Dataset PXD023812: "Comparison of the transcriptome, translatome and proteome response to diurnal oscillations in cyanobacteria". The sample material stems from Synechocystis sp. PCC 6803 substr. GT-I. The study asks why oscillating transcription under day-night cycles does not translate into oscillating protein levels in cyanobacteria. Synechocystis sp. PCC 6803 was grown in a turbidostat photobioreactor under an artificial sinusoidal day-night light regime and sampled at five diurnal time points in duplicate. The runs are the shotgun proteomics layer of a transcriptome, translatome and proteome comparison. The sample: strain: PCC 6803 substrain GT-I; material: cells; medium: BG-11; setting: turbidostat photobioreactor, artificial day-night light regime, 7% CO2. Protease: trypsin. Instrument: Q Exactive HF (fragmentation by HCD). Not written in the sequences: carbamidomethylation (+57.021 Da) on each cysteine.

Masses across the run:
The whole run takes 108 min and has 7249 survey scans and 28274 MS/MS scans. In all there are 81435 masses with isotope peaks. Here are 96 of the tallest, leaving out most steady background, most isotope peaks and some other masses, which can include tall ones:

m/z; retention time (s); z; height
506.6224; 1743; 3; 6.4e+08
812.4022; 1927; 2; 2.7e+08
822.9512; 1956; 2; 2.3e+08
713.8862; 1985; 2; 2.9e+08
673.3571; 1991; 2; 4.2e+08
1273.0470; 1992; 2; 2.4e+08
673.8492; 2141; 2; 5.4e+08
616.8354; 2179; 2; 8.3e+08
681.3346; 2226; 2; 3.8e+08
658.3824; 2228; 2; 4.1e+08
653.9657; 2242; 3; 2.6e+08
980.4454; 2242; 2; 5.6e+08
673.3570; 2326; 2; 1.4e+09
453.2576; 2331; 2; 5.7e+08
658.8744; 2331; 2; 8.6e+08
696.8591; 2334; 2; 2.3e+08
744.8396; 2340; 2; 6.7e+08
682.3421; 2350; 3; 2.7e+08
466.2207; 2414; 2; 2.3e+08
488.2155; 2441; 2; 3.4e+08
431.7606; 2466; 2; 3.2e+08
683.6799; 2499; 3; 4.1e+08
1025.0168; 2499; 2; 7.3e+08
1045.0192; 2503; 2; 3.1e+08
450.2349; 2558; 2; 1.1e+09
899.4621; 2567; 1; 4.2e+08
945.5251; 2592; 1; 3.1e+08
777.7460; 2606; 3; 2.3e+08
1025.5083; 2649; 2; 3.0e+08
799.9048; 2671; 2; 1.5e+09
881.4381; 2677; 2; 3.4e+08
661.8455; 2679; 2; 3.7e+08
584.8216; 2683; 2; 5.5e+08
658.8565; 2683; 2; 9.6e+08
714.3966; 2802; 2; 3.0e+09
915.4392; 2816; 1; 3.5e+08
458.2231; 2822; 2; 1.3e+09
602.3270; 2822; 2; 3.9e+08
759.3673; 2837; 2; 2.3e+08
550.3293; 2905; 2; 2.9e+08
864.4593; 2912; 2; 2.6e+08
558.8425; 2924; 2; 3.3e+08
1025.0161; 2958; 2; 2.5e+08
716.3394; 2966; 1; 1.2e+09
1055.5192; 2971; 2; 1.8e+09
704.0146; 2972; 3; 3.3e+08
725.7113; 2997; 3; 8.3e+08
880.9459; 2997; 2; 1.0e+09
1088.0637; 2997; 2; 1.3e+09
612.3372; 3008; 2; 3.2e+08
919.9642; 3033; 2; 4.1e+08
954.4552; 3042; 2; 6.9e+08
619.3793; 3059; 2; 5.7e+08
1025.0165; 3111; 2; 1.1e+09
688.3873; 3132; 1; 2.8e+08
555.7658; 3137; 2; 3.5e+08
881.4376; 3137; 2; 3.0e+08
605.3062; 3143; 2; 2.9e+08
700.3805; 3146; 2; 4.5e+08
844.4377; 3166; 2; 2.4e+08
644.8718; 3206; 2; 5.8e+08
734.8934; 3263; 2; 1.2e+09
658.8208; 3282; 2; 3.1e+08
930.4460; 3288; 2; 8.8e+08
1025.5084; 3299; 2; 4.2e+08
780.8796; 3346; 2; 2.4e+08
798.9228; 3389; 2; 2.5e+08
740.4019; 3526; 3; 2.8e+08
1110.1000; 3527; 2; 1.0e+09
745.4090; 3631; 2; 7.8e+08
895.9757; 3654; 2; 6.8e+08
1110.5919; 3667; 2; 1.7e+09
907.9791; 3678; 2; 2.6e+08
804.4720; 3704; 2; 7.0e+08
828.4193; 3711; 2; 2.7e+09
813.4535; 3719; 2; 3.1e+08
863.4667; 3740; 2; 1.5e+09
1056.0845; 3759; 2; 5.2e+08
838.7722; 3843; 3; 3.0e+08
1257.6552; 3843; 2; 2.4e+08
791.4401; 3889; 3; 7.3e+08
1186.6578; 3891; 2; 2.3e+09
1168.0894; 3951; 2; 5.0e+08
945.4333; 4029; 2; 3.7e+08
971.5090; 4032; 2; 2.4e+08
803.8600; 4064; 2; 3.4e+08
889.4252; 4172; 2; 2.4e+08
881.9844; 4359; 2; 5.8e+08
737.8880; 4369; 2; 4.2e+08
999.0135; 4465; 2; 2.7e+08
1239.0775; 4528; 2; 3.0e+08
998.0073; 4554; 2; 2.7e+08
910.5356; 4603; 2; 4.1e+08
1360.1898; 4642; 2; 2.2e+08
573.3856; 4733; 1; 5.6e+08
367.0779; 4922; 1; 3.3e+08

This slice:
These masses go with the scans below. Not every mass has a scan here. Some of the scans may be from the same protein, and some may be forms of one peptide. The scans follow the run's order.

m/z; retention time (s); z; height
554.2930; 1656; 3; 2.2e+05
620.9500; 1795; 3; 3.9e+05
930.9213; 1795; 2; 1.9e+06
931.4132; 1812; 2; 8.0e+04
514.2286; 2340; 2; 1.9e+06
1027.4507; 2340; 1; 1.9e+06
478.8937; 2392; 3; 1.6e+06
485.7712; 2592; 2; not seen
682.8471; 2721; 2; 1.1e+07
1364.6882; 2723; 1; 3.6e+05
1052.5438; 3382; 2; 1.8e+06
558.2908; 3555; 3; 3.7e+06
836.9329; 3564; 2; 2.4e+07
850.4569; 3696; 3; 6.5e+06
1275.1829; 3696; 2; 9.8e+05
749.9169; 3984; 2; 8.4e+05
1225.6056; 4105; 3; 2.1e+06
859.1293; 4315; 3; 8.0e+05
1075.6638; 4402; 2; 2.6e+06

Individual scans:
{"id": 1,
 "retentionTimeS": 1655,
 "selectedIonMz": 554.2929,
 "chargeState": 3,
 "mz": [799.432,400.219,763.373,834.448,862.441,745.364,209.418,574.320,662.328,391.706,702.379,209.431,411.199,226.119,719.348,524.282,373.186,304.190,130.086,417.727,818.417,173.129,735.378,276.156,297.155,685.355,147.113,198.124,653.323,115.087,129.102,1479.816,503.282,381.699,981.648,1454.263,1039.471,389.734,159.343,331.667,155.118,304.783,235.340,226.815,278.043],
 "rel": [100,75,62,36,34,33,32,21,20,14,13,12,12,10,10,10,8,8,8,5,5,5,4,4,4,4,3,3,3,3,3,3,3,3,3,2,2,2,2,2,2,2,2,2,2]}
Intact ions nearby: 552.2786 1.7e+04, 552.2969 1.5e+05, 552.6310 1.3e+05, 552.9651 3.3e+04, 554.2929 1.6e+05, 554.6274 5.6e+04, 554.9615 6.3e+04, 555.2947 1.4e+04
Interpreted peaks: {"129.102": "y1-H2O", "130.086": "y1-NH3", "147.113": "y1", "198.124": "int PQ-CO", "226.119": "int PQ", "276.156": "y2", "297.155": "int PQA", "331.667": "b6^2", "373.186": "b7-H2O^2", "391.706": "y7-NH3^2", "400.219": "y7^2", "411.199": "int PQAN", "503.282": "y4", "524.282": "int PQANI", "574.320": "y5", "653.323": "int PQANIE", "662.328": "b6", "685.355": "y6-NH3", "702.379": "y6", "735.378": "a7", "745.364": "b7-H2O", "763.373": "b7", "799.432": "y7", "834.448": "a8", "862.441": "b8"}
ID: TFRAGETVPQANIEK (confidence 99%)
From: Elongation factor P (efp, Q55119)

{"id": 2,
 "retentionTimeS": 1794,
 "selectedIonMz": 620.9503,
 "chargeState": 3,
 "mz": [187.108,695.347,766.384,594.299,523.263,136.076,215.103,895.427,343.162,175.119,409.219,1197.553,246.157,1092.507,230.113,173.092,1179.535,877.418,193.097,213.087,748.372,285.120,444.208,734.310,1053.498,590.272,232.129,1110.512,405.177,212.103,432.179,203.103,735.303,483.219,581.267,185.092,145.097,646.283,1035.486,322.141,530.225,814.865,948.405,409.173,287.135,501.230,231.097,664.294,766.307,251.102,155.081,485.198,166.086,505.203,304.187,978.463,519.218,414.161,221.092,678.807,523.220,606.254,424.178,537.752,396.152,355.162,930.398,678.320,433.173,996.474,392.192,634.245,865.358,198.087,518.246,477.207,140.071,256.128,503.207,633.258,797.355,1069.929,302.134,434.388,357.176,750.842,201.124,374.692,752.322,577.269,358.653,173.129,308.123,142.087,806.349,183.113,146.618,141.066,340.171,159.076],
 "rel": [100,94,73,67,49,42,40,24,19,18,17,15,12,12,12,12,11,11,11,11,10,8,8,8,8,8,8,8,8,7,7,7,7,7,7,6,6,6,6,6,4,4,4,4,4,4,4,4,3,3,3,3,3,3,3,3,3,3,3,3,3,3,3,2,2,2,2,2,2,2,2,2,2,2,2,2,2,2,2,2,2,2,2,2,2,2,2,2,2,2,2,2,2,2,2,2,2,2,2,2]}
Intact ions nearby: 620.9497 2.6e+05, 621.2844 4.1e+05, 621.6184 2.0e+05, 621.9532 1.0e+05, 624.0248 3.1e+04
Interpreted peaks: {"136.076": "imm Y", "141.066": "int TG-H2O", "145.097": "int AT-CO", "155.081": "int AT-H2O", "159.076": "int TG", "173.092": "int AT", "175.119": "y1", "187.108": "a2", "193.097": "int GY-CO", "203.103": "int TE-CO", "212.103": "int QT-H2O", "213.087": "int TE-H2O", "215.103": "b2", "221.092": "int GY", "230.113": "int QT", "231.097": "int TE", "246.157": "y2", "251.102": "int YS", "287.135": "int QTG", "302.134": "int TEA", "308.123": "int GYS", "322.141": "int TGY", "343.162": "b3", "374.692": "y7-H2O^2", "392.192": "y3-NH3", "409.173": "int TGYS", "409.219": "y3", "444.208": "b4", "483.219": "b5-H2O", "501.230": "b5", "518.246": "y10-H2O^2", "523.263": "y4", "577.269": "y5-NH3", "590.272": "y12-H2O^2", "594.299": "y5", "646.283": "b6-H2O", "664.294": "b6", "678.320": "y6-NH3", "695.347": "y6", "748.372": "y7-H2O", "750.842": "y15-H2O^2", "766.384": "y7", "814.865": "y16-H2O^2", "877.418": "y8-H2O", "895.427": "y8", "948.405": "b10-H2O", "978.463": "y9-H2O", "996.474": "y9", "1035.486": "y10-H2O", "1053.498": "y10", "1092.507": "y11-H2O", "1110.512": "y11", "1179.535": "y12-H2O", "1197.553": "y12"}
ID: DVQTGYSGGTEATANYAR (confidence 99%)
From: Peptide methionine sulfoxide reductase MsrA 2 (msrA2, P72800)

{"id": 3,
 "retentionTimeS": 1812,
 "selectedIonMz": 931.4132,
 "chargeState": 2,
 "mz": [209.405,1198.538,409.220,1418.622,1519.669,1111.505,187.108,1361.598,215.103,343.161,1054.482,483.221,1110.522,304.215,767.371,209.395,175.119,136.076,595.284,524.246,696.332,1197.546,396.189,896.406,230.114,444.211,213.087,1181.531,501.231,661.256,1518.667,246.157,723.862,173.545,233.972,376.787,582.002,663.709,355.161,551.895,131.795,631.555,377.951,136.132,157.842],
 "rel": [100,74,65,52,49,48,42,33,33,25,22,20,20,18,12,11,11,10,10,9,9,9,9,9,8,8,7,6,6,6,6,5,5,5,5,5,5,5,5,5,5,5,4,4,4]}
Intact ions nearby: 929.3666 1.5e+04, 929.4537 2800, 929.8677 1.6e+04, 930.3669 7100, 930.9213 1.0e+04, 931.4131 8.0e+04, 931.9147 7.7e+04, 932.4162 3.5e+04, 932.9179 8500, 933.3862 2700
Relative to scan 2, this peptide measures about 0.98 Da heavier. The peaks in common include that scan's b2, b3, b4, b5, y1, y2 and y3. Shifted by that mass: scan 2's y4 to 524.246, y5 to 595.284, y6 to 696.332, y7 to 767.371, y8 to 896.406.
Interpreted peaks: {"136.076": "imm Y", "175.119": "y1", "187.108": "a2", "215.103": "b2", "230.114": "int QT", "246.157": "y2", "343.161": "b3", "409.220": "y3", "444.211": "b4", "483.221": "b5-H2O", "501.231": "b5", "524.246": "y4", "595.284": "y5", "696.332": "y6", "767.371": "y7", "896.406": "y8", "1054.482": "y10", "1111.505": "y11", "1198.538": "y12", "1361.598": "y13", "1418.622": "y14", "1519.669": "y15"}
ID: DVQTGYSGGTEATAN[+0.9840]YAR (confidence 99%)
From: Peptide methionine sulfoxide reductase MsrA 2 (msrA2, P72800)

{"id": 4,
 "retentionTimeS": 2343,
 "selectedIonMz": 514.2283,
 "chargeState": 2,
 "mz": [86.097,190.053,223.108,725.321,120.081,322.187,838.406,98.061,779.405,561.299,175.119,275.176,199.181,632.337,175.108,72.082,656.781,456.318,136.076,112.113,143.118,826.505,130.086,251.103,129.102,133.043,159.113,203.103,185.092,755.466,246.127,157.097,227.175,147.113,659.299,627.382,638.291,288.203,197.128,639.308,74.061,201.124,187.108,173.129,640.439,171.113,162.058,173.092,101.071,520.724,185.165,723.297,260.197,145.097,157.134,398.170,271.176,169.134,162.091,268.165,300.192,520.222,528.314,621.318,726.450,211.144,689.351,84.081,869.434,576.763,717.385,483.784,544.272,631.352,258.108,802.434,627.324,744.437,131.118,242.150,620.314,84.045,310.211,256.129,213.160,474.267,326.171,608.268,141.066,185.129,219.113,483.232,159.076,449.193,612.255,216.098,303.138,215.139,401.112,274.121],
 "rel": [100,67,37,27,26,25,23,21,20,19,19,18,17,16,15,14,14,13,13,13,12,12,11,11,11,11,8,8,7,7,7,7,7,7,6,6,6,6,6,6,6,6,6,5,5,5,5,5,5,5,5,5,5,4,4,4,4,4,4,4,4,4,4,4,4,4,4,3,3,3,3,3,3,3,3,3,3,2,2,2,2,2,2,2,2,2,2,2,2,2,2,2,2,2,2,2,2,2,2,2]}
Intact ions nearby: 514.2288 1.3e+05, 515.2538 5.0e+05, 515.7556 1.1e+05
Interpreted peaks: {"86.097": "imm L/I", "120.081": "imm F", "162.058": "a1", "175.119": "y1", "190.053": "b1", "303.138": "b2", "322.187": "y2", "326.171": "b3-CH4SO", "638.291": "y5", "725.321": "y6", "838.406": "y7"}
ID: [+42.0106]-M[+15.9949]ISSNDFR (confidence 99%)
From: Elongation factor P (efp, Q55119)
Probable co-eluting peptide: SVIVVGPNLK/2 at m/z 513.32, with y1 147.113, b2 187.108, y2 260.197, b3 300.192, y5 528.314, y6 627.382, y7 726.450

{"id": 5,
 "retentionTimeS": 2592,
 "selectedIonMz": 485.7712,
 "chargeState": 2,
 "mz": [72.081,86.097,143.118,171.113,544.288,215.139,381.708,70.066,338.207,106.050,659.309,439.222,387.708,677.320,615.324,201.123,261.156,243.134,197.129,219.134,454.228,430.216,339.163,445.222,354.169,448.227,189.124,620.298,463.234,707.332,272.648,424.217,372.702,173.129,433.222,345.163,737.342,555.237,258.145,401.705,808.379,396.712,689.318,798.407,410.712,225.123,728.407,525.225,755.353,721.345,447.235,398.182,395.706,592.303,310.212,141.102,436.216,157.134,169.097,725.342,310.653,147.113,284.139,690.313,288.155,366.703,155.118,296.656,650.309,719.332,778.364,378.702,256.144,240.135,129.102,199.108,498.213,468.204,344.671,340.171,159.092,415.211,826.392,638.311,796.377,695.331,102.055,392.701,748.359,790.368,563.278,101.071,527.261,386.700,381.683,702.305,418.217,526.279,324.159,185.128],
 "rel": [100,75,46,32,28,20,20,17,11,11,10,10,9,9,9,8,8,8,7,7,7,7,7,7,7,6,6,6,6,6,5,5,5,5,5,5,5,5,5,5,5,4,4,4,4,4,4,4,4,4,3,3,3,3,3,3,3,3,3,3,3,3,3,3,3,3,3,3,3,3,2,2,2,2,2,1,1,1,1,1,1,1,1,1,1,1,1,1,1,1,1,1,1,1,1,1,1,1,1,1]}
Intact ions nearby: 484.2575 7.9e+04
Interpreted peaks: {"70.066": "imm P", "86.097": "imm L/I", "102.055": "a1", "129.102": "y1-H2O", "147.113": "y1", "159.092": "imm W", "215.139": "a2", "225.123": "b2-H2O", "243.134": "b2", "261.156": "y2", "272.648": "y4^2", "338.207": "b3-H2O", "398.182": "int PWN", "447.235": "y3", "526.279": "y4-H2O", "527.261": "y4-NH3", "544.288": "y4", "615.324": "y5", "728.407": "y6"}
ID: ELLAPWNK (confidence 99%)
From: Slr1507 protein (slr1507, P73947)

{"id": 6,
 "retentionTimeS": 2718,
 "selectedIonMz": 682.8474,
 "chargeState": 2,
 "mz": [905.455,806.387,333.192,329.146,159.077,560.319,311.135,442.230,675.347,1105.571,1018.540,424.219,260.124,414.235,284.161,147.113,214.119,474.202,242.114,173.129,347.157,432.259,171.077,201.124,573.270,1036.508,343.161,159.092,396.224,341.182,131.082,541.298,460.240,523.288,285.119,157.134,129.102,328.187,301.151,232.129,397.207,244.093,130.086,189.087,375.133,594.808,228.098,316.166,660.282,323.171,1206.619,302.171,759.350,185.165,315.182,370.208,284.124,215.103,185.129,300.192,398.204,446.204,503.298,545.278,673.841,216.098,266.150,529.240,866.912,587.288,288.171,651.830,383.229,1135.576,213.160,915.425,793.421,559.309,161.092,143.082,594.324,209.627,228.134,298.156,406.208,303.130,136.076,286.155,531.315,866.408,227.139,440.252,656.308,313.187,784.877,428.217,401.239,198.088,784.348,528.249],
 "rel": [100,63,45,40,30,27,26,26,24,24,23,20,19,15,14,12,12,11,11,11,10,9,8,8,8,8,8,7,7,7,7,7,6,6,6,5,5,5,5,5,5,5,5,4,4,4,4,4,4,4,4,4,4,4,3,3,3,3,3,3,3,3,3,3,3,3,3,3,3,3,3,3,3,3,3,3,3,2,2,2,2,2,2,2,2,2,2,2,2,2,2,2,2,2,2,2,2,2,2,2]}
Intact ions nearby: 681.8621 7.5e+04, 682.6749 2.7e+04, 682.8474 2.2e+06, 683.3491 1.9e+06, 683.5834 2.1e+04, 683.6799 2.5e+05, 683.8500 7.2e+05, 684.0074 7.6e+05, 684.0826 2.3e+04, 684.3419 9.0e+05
Interpreted peaks: {"129.102": "y1-H2O", "130.086": "y1-NH3", "131.082": "a2", "147.113": "y1", "159.077": "b2", "159.092": "imm W", "161.092": "int TS-CO", "171.077": "int TS-H2O", "173.129": "int SI-CO", "185.165": "int IV-CO", "189.087": "int TS", "201.124": "int SI", "213.160": "int IV", "228.134": "int GAV", "232.129": "a3", "242.114": "b3-H2O", "244.093": "int DGA", "260.124": "b3", "284.161": "int TSI-H2O", "286.155": "int VW", "300.192": "int SIV", "302.171": "int TSI", "315.182": "y2-H2O", "316.166": "y2-NH3", "329.146": "b4-H2O", "333.192": "y2", "343.161": "int DGAV", "347.157": "b4", "375.133": "int MDGA", "401.239": "int TSIV", "432.259": "y3", "442.230": "b5-H2O", "460.240": "b5", "503.298": "y4", "531.315": "a6", "541.298": "b6-H2O", "559.309": "b6", "560.319": "y5", "594.808": "y11-H2O^2", "673.841": "precursor-H2O^2", "675.347": "y6", "806.387": "y7", "905.455": "y8", "915.425": "b10-H2O", "1018.540": "y9", "1105.571": "y10", "1206.619": "y11"}
ID: TGTSIVMDGAVWK (confidence 99%)
From: Elongation factor P (efp, Q55119)

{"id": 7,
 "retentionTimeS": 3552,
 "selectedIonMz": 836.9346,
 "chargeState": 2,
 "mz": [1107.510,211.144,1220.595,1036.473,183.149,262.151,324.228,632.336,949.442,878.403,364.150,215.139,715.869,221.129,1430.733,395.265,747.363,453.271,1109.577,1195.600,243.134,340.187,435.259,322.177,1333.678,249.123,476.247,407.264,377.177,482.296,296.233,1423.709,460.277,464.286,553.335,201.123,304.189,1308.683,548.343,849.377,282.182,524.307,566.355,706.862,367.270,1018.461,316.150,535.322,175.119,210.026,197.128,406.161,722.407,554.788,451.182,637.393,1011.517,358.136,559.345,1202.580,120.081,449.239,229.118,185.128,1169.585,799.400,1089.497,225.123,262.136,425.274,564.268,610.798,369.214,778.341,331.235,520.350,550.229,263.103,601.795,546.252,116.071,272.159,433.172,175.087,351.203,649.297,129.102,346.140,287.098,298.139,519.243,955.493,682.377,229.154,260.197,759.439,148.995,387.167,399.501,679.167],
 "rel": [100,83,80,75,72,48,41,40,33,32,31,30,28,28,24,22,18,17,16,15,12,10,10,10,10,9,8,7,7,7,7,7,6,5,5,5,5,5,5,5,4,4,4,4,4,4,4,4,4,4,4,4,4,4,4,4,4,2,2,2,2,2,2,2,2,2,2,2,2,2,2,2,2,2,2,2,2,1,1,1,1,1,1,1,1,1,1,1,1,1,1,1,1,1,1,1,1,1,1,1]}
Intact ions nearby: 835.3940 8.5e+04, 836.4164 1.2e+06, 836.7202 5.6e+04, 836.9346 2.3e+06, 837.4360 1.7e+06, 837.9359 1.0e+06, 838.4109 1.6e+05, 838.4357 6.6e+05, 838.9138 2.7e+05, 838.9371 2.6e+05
Interpreted peaks: {"175.119": "y1", "183.149": "int IP-CO", "185.128": "int IA", "211.144": "int IP", "215.139": "a2", "225.123": "b2-H2O", "243.134": "b2", "262.151": "y2", "272.159": "int IAS", "322.177": "b3-H2O", "324.228": "int IPI", "340.187": "b3", "377.177": "y3", "395.265": "int PIIA", "425.274": "a4", "435.259": "b4-H2O", "453.271": "b4", "476.247": "y4", "482.296": "int PIIAS", "548.343": "b5-H2O", "553.335": "int PIIASA", "566.355": "b5", "601.795": "y12-H2O^2", "610.798": "y12^2", "632.336": "y6", "637.393": "b6", "706.862": "y14-H2O^2", "715.869": "y14^2", "747.363": "y7", "878.403": "y8", "949.442": "y9", "1018.461": "y10-H2O", "1036.473": "y10", "1089.497": "y11-H2O", "1107.510": "y11", "1202.580": "y12-H2O", "1220.595": "y12", "1333.678": "y13", "1430.733": "y14"}
ID: EIPIIASAMDGVVDSR (confidence 99%)
From: IMP dehydrogenase subunit (guaB, P73853)

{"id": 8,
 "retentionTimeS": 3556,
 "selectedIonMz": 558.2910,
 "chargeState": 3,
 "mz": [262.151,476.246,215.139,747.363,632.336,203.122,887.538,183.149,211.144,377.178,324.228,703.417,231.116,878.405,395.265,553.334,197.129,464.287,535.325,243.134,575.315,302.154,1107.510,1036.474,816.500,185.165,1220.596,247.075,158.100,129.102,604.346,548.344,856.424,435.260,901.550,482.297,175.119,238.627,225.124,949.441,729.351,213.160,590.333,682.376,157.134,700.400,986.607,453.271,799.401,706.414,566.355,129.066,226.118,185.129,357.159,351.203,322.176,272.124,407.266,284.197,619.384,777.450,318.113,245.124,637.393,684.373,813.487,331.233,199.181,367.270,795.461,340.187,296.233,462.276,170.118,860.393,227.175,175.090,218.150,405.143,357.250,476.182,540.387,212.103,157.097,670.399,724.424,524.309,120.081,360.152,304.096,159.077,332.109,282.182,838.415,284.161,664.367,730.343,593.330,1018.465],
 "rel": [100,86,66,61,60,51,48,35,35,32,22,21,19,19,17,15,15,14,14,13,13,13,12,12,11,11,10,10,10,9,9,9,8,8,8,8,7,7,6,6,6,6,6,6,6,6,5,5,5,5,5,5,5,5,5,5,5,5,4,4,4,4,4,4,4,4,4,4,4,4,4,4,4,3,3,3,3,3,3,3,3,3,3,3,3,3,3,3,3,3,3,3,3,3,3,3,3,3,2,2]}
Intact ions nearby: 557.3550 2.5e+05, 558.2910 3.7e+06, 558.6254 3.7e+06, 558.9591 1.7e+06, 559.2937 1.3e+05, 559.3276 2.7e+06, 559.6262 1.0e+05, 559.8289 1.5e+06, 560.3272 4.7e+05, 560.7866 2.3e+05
Same neutral mass as scan 7, at another charge and at about the same time. Recurring here: scan 7's y4, y6, y7, y8, y9, y10, y11 and y12.
Interpreted peaks: {"129.102": "int GV-CO", "157.097": "int GV", "157.134": "int IA-CO", "159.077": "int AS", "175.119": "y1", "183.149": "int IP-CO", "185.129": "int IA", "199.181": "int II-CO", "211.144": "int IP", "215.139": "a2", "225.124": "b2-H2O", "227.175": "int II", "238.627": "y4^2", "243.134": "b2", "245.124": "y2-NH3", "247.075": "int MD", "262.151": "y2", "272.124": "int DGV", "304.096": "int MDG", "318.113": "int AMD", "322.176": "b3-H2O", "324.228": "int IPI", "340.187": "b3", "360.152": "y3-NH3", "377.178": "y3", "395.265": "int PIIA", "405.143": "int SAMD", "435.260": "b4-H2O", "453.271": "b4", "476.246": "y4", "482.297": "int PIIAS", "548.344": "b5-H2O", "553.334": "int PIIASA", "566.355": "b5", "575.315": "y5", "619.384": "b6-H2O", "632.336": "y6", "637.393": "b6", "706.414": "b7-H2O", "724.424": "b7", "729.351": "y7-H2O", "730.343": "y7-NH3", "747.363": "y7", "777.450": "b8-H2O", "795.461": "b8", "860.393": "y8-H2O", "878.405": "y8", "949.441": "y9", "1018.465": "y10-H2O", "1036.474": "y10", "1107.510": "y11", "1220.596": "y12"}
ID: EIPIIASAMDGVVDSR (confidence 99%)
From: IMP dehydrogenase subunit (guaB, P73853)

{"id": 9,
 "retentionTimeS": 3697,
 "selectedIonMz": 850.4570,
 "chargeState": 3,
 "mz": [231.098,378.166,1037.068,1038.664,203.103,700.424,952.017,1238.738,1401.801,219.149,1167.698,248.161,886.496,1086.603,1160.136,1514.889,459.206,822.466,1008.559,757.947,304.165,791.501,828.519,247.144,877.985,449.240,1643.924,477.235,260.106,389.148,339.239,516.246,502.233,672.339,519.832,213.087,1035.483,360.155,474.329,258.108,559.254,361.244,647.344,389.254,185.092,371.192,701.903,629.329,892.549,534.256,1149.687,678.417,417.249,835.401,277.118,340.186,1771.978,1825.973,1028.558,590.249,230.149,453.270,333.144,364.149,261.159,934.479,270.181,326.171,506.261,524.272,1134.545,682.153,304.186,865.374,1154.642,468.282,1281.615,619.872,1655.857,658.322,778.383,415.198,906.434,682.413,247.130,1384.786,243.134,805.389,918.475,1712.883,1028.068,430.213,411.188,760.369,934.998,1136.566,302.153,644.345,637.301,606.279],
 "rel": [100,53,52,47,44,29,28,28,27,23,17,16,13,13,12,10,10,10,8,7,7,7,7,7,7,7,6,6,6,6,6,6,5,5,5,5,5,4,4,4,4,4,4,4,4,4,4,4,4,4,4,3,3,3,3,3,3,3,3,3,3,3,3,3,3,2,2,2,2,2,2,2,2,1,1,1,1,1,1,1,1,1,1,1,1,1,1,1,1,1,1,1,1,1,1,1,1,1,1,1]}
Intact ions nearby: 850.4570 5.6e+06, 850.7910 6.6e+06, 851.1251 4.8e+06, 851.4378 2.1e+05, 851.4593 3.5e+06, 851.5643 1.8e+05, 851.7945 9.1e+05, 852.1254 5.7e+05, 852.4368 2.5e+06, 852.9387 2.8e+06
Interpreted peaks: {"203.103": "a2", "213.087": "b2-H2O", "219.149": "int FV-CO", "230.149": "y2-H2O", "231.098": "b2", "243.134": "int EL", "247.144": "int FV", "248.161": "y2", "258.108": "int QE", "260.106": "int MQ", "270.181": "int VGL", "277.118": "int EF", "302.153": "int GLM", "304.165": "int FVG", "339.239": "int PIK", "340.186": "int EPI", "360.155": "b3-H2O", "361.244": "y3", "364.149": "int YAE", "371.192": "int QEL", "378.166": "b3", "389.148": "int MQE", "417.249": "int FVGL", "430.213": "int GLMQ", "449.240": "a4", "453.270": "int PELI", "468.282": "int EPIK", "474.329": "y4", "477.235": "b4", "502.233": "int LMQE", "506.261": "a5", "516.246": "b5-H2O", "519.832": "y9^2", "534.256": "b5", "619.872": "y11^2", "629.329": "b6-H2O", "647.344": "b6", "678.417": "int PIKPEL", "682.413": "y6-H2O", "700.424": "y6", "757.947": "y13^2", "760.369": "b7-H2O", "778.383": "b7", "822.466": "y14^2", "828.519": "y7", "877.985": "y15-NH3^2", "886.496": "y15^2", "906.434": "b8", "952.017": "y16^2", "1008.559": "y17^2", "1028.068": "y18-H2O^2", "1028.558": "y18-NH3^2", "1035.483": "b9", "1037.068": "y18^2", "1038.664": "y9", "1086.603": "y19^2", "1149.687": "y10-H2O", "1160.136": "y20^2", "1167.698": "y10", "1238.738": "y11", "1384.786": "y12-NH3", "1401.801": "y12", "1514.889": "y13", "1643.924": "y14", "1771.978": "y15"}
ID: TEFVGLMQELYAEPIKPELITK (confidence 99%)
From: IMP dehydrogenase subunit (guaB, P73853)

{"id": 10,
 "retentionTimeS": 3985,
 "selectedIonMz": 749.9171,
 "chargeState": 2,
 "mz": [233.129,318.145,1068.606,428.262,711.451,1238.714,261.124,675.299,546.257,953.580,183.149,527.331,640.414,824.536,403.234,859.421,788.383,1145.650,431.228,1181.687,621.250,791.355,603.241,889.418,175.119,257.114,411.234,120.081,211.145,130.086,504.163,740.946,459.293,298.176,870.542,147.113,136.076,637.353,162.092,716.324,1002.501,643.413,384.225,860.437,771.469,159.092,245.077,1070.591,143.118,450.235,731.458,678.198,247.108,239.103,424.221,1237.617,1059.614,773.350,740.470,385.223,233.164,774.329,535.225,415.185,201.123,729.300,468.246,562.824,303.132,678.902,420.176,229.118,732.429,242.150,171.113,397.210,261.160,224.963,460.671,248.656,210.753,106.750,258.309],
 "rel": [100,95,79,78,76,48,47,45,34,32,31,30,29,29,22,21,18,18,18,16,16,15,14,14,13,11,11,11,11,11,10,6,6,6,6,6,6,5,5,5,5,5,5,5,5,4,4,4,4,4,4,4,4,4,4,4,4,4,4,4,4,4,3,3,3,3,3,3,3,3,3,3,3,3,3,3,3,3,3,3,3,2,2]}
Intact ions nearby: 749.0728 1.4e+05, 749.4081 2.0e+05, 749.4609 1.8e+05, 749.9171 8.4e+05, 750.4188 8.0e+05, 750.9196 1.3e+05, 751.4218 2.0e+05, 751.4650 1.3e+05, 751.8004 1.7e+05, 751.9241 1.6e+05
Interpreted peaks: {"136.076": "imm Y", "143.118": "int GI-CO", "171.113": "int GI", "175.119": "y1", "201.123": "int ID-CO", "229.118": "int ID", "233.129": "a2", "245.077": "int DE", "261.124": "b2", "318.145": "b3", "403.234": "a4", "411.234": "y4-NH3", "415.185": "int GIDE", "428.262": "y4", "431.228": "b4", "527.331": "y5", "546.257": "b5", "640.414": "y6", "675.299": "b6", "711.451": "y7", "788.383": "b7", "824.536": "y8", "859.421": "b8", "953.580": "y9", "1068.606": "y10", "1181.687": "y11", "1238.714": "y12"}
ID: [+26.0157]-AYGIDEIALVPGVR (confidence 90%)
From: IMP dehydrogenase subunit (guaB, P73853)

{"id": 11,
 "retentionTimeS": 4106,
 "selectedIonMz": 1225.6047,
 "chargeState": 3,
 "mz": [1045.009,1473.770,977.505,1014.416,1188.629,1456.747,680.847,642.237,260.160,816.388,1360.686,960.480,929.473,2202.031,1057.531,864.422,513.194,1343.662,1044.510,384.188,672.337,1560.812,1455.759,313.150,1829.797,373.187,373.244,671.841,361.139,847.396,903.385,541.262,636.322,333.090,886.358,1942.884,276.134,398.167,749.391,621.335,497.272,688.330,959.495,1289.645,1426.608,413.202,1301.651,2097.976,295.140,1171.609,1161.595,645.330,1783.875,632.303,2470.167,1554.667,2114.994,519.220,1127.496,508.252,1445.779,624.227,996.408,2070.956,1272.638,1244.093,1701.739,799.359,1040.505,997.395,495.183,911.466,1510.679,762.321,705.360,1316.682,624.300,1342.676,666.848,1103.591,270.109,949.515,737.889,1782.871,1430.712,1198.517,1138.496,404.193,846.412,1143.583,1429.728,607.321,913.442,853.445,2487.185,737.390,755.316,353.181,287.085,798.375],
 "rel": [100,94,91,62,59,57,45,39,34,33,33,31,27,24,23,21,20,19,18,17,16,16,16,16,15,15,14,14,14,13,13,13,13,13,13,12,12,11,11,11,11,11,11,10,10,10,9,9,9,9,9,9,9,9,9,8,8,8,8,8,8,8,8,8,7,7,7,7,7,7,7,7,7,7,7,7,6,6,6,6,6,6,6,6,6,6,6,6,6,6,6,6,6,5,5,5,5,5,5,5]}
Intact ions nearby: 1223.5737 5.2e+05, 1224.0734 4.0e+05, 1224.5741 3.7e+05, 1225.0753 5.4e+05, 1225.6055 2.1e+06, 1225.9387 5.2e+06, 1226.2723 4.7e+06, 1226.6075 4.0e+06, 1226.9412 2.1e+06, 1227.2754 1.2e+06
Interpreted peaks: {"260.160": "y2", "270.109": "int PGD", "276.134": "int FQ", "295.140": "int PSQ-H2O", "313.150": "int PSQ", "353.181": "b3-H2O", "373.187": "int PFQ", "373.244": "y3", "384.188": "int PSQA", "398.167": "int PGDQ", "404.193": "int QFQ", "413.202": "int DLPS", "497.272": "int PSQAL", "508.252": "b4", "513.194": "int PGDQD", "519.220": "int DQFQ", "541.262": "int PSLDQ", "621.335": "b5", "636.322": "b11-H2O^2", "642.237": "int PGDQDE", "645.330": "b11^2", "671.841": "b12-H2O^2", "672.337": "b12-NH3^2", "680.847": "b12^2", "688.330": "int PSLDQF", "737.390": "b13^2", "737.889": "b13^2+i", "749.391": "b6", "846.412": "b7-H2O", "847.396": "b7-NH3", "864.422": "b7", "949.515": "a8", "959.495": "b8-H2O", "960.480": "b8-NH3", "977.505": "b8", "1057.531": "b9-NH3", "1143.583": "b10-H2O", "1161.595": "b10", "1171.609": "y10-NH3", "1188.629": "y10", "1244.093": "b22^2", "1289.645": "b11", "1316.682": "y11", "1342.676": "b12-H2O", "1343.662": "b12-NH3", "1360.686": "b12", "1445.779": "a13", "1455.759": "b13-H2O", "1456.747": "b13-NH3", "1473.770": "b13", "1560.812": "y13", "2097.976": "b19-NH3", "2114.994": "b19", "2202.031": "y19", "2470.167": "b22-NH3", "2487.185": "b22"}
ID: QEIHIQDLPSQALPGDQDEPFQPSLDQFQIQL (confidence 90%)
From: Slr1127 protein (slr1127, P72654)

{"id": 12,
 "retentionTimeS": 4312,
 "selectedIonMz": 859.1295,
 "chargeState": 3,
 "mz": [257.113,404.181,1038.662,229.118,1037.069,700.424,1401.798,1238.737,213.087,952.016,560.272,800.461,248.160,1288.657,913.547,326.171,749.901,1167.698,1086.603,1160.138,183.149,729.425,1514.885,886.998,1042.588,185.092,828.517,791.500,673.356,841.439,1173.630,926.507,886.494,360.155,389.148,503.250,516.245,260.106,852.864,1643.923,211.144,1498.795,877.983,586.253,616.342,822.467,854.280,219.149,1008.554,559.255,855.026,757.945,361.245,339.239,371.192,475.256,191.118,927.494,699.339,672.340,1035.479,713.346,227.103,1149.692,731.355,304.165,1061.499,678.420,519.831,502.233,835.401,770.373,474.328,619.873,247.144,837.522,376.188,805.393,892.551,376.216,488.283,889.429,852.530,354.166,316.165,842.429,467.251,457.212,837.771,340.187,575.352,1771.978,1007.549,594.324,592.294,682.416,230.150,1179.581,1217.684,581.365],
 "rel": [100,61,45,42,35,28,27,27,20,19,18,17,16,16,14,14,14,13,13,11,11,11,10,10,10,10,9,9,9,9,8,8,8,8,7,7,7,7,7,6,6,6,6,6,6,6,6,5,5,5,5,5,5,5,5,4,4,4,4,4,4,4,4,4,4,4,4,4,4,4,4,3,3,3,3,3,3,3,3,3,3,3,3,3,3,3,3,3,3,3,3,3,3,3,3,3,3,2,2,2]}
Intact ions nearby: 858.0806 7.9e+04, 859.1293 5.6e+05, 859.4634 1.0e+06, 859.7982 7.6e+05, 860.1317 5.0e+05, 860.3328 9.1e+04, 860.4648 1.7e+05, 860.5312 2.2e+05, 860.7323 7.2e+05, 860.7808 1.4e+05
Against scan 9, this peptide measures about 26.02 Da heavier. Recurring here: scan 9's y14^2, y15, y15^2, y16^2, y17^2, y18^2, y19^2 and y20^2. Shifted by that mass: scan 9's b2 to 257.113, b3 to 404.181, b4 to 503.250, b5 to 560.272, b6 to 673.356.
Interpreted peaks: {"183.149": "int PI-CO", "211.144": "int PI", "219.149": "int FV-CO", "227.103": "int EP", "229.118": "a2", "230.150": "y2-H2O", "247.144": "int FV", "248.160": "y2", "257.113": "b2", "260.106": "int MQ", "304.165": "int FVG", "339.239": "int PIK", "340.187": "int EPI", "361.245": "y3", "371.192": "int QEL", "376.188": "a3", "389.148": "int MQE", "404.181": "b3", "474.328": "y4", "475.256": "a4", "502.233": "int LMQE", "503.250": "b4", "519.831": "y9^2", "560.272": "b5", "575.352": "y10-H2O^2", "619.873": "y11^2", "673.356": "b6", "678.420": "int PIKPEL", "682.416": "y6-H2O", "700.424": "y6", "757.945": "y13^2", "822.467": "y14^2", "828.517": "y7", "877.983": "y15-NH3^2", "886.494": "y15^2", "886.998": "y15^2+i", "952.016": "y16^2", "1008.554": "y17^2", "1037.069": "y18^2", "1038.662": "y9", "1061.499": "b9", "1086.603": "y19^2", "1149.692": "y10-H2O", "1160.138": "y20^2", "1167.698": "y10", "1238.737": "y11", "1401.798": "y12", "1514.885": "y13", "1643.923": "y14", "1771.978": "y15"}
ID: [+26.0157]-TEFVGLMQELYAEPIKPELITK (confidence 85%)
From: IMP dehydrogenase subunit (guaB, P73853)

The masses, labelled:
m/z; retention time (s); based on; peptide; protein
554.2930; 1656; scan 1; TFRAGETVPQANIEK; efp
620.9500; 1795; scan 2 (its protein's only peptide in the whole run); DVQTGYSGGTEATANYAR; msrA2 (rests on one peptide)
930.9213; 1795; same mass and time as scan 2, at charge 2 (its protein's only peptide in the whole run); DVQTGYSGGTEATANYAR; msrA2 (rests on one peptide)
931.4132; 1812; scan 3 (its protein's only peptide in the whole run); DVQTGYSGGTEATAN[+0.9840]YAR; msrA2 (rests on one peptide)
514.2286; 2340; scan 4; [+42.0106]-M[+15.9949]ISSNDFR; efp
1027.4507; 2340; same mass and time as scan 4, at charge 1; [+42.0106]-M[+15.9949]ISSNDFR; efp
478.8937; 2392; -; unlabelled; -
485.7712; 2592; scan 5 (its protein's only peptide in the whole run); ELLAPWNK; Slr1507 protein (P73947) (rests on one peptide)
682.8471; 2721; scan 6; TGTSIVMDGAVWK; efp
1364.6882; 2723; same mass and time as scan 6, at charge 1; TGTSIVMDGAVWK; efp
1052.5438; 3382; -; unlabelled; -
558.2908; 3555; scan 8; EIPIIASAMDGVVDSR; guaB
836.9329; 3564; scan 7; EIPIIASAMDGVVDSR; guaB
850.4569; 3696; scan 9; TEFVGLMQELYAEPIKPELITK; guaB
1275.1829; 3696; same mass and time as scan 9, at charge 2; TEFVGLMQELYAEPIKPELITK; guaB
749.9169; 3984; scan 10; [+26.0157]-AYGIDEIALVPGVR; guaB
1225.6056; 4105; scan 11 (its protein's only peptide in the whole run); QEIHIQDLPSQALPGDQDEPFQPSLDQFQIQL; Slr1127 protein (P72654) (rests on one peptide)
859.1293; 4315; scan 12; [+26.0157]-TEFVGLMQELYAEPIKPELITK; guaB
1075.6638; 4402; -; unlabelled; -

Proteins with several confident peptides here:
- Scans 1, 4 and 6: 3 peptides of Elongation factor P (efp, Q55119). These scans cover residues 1-21 and 53-67 of its 187 residues.
- Scans 7, 8, 9, 10 and 12: 3 peptides of IMP dehydrogenase subunit (guaB, P73853). These scans cover residues 14-27, 46-61 and 100-121 of its 387 residues.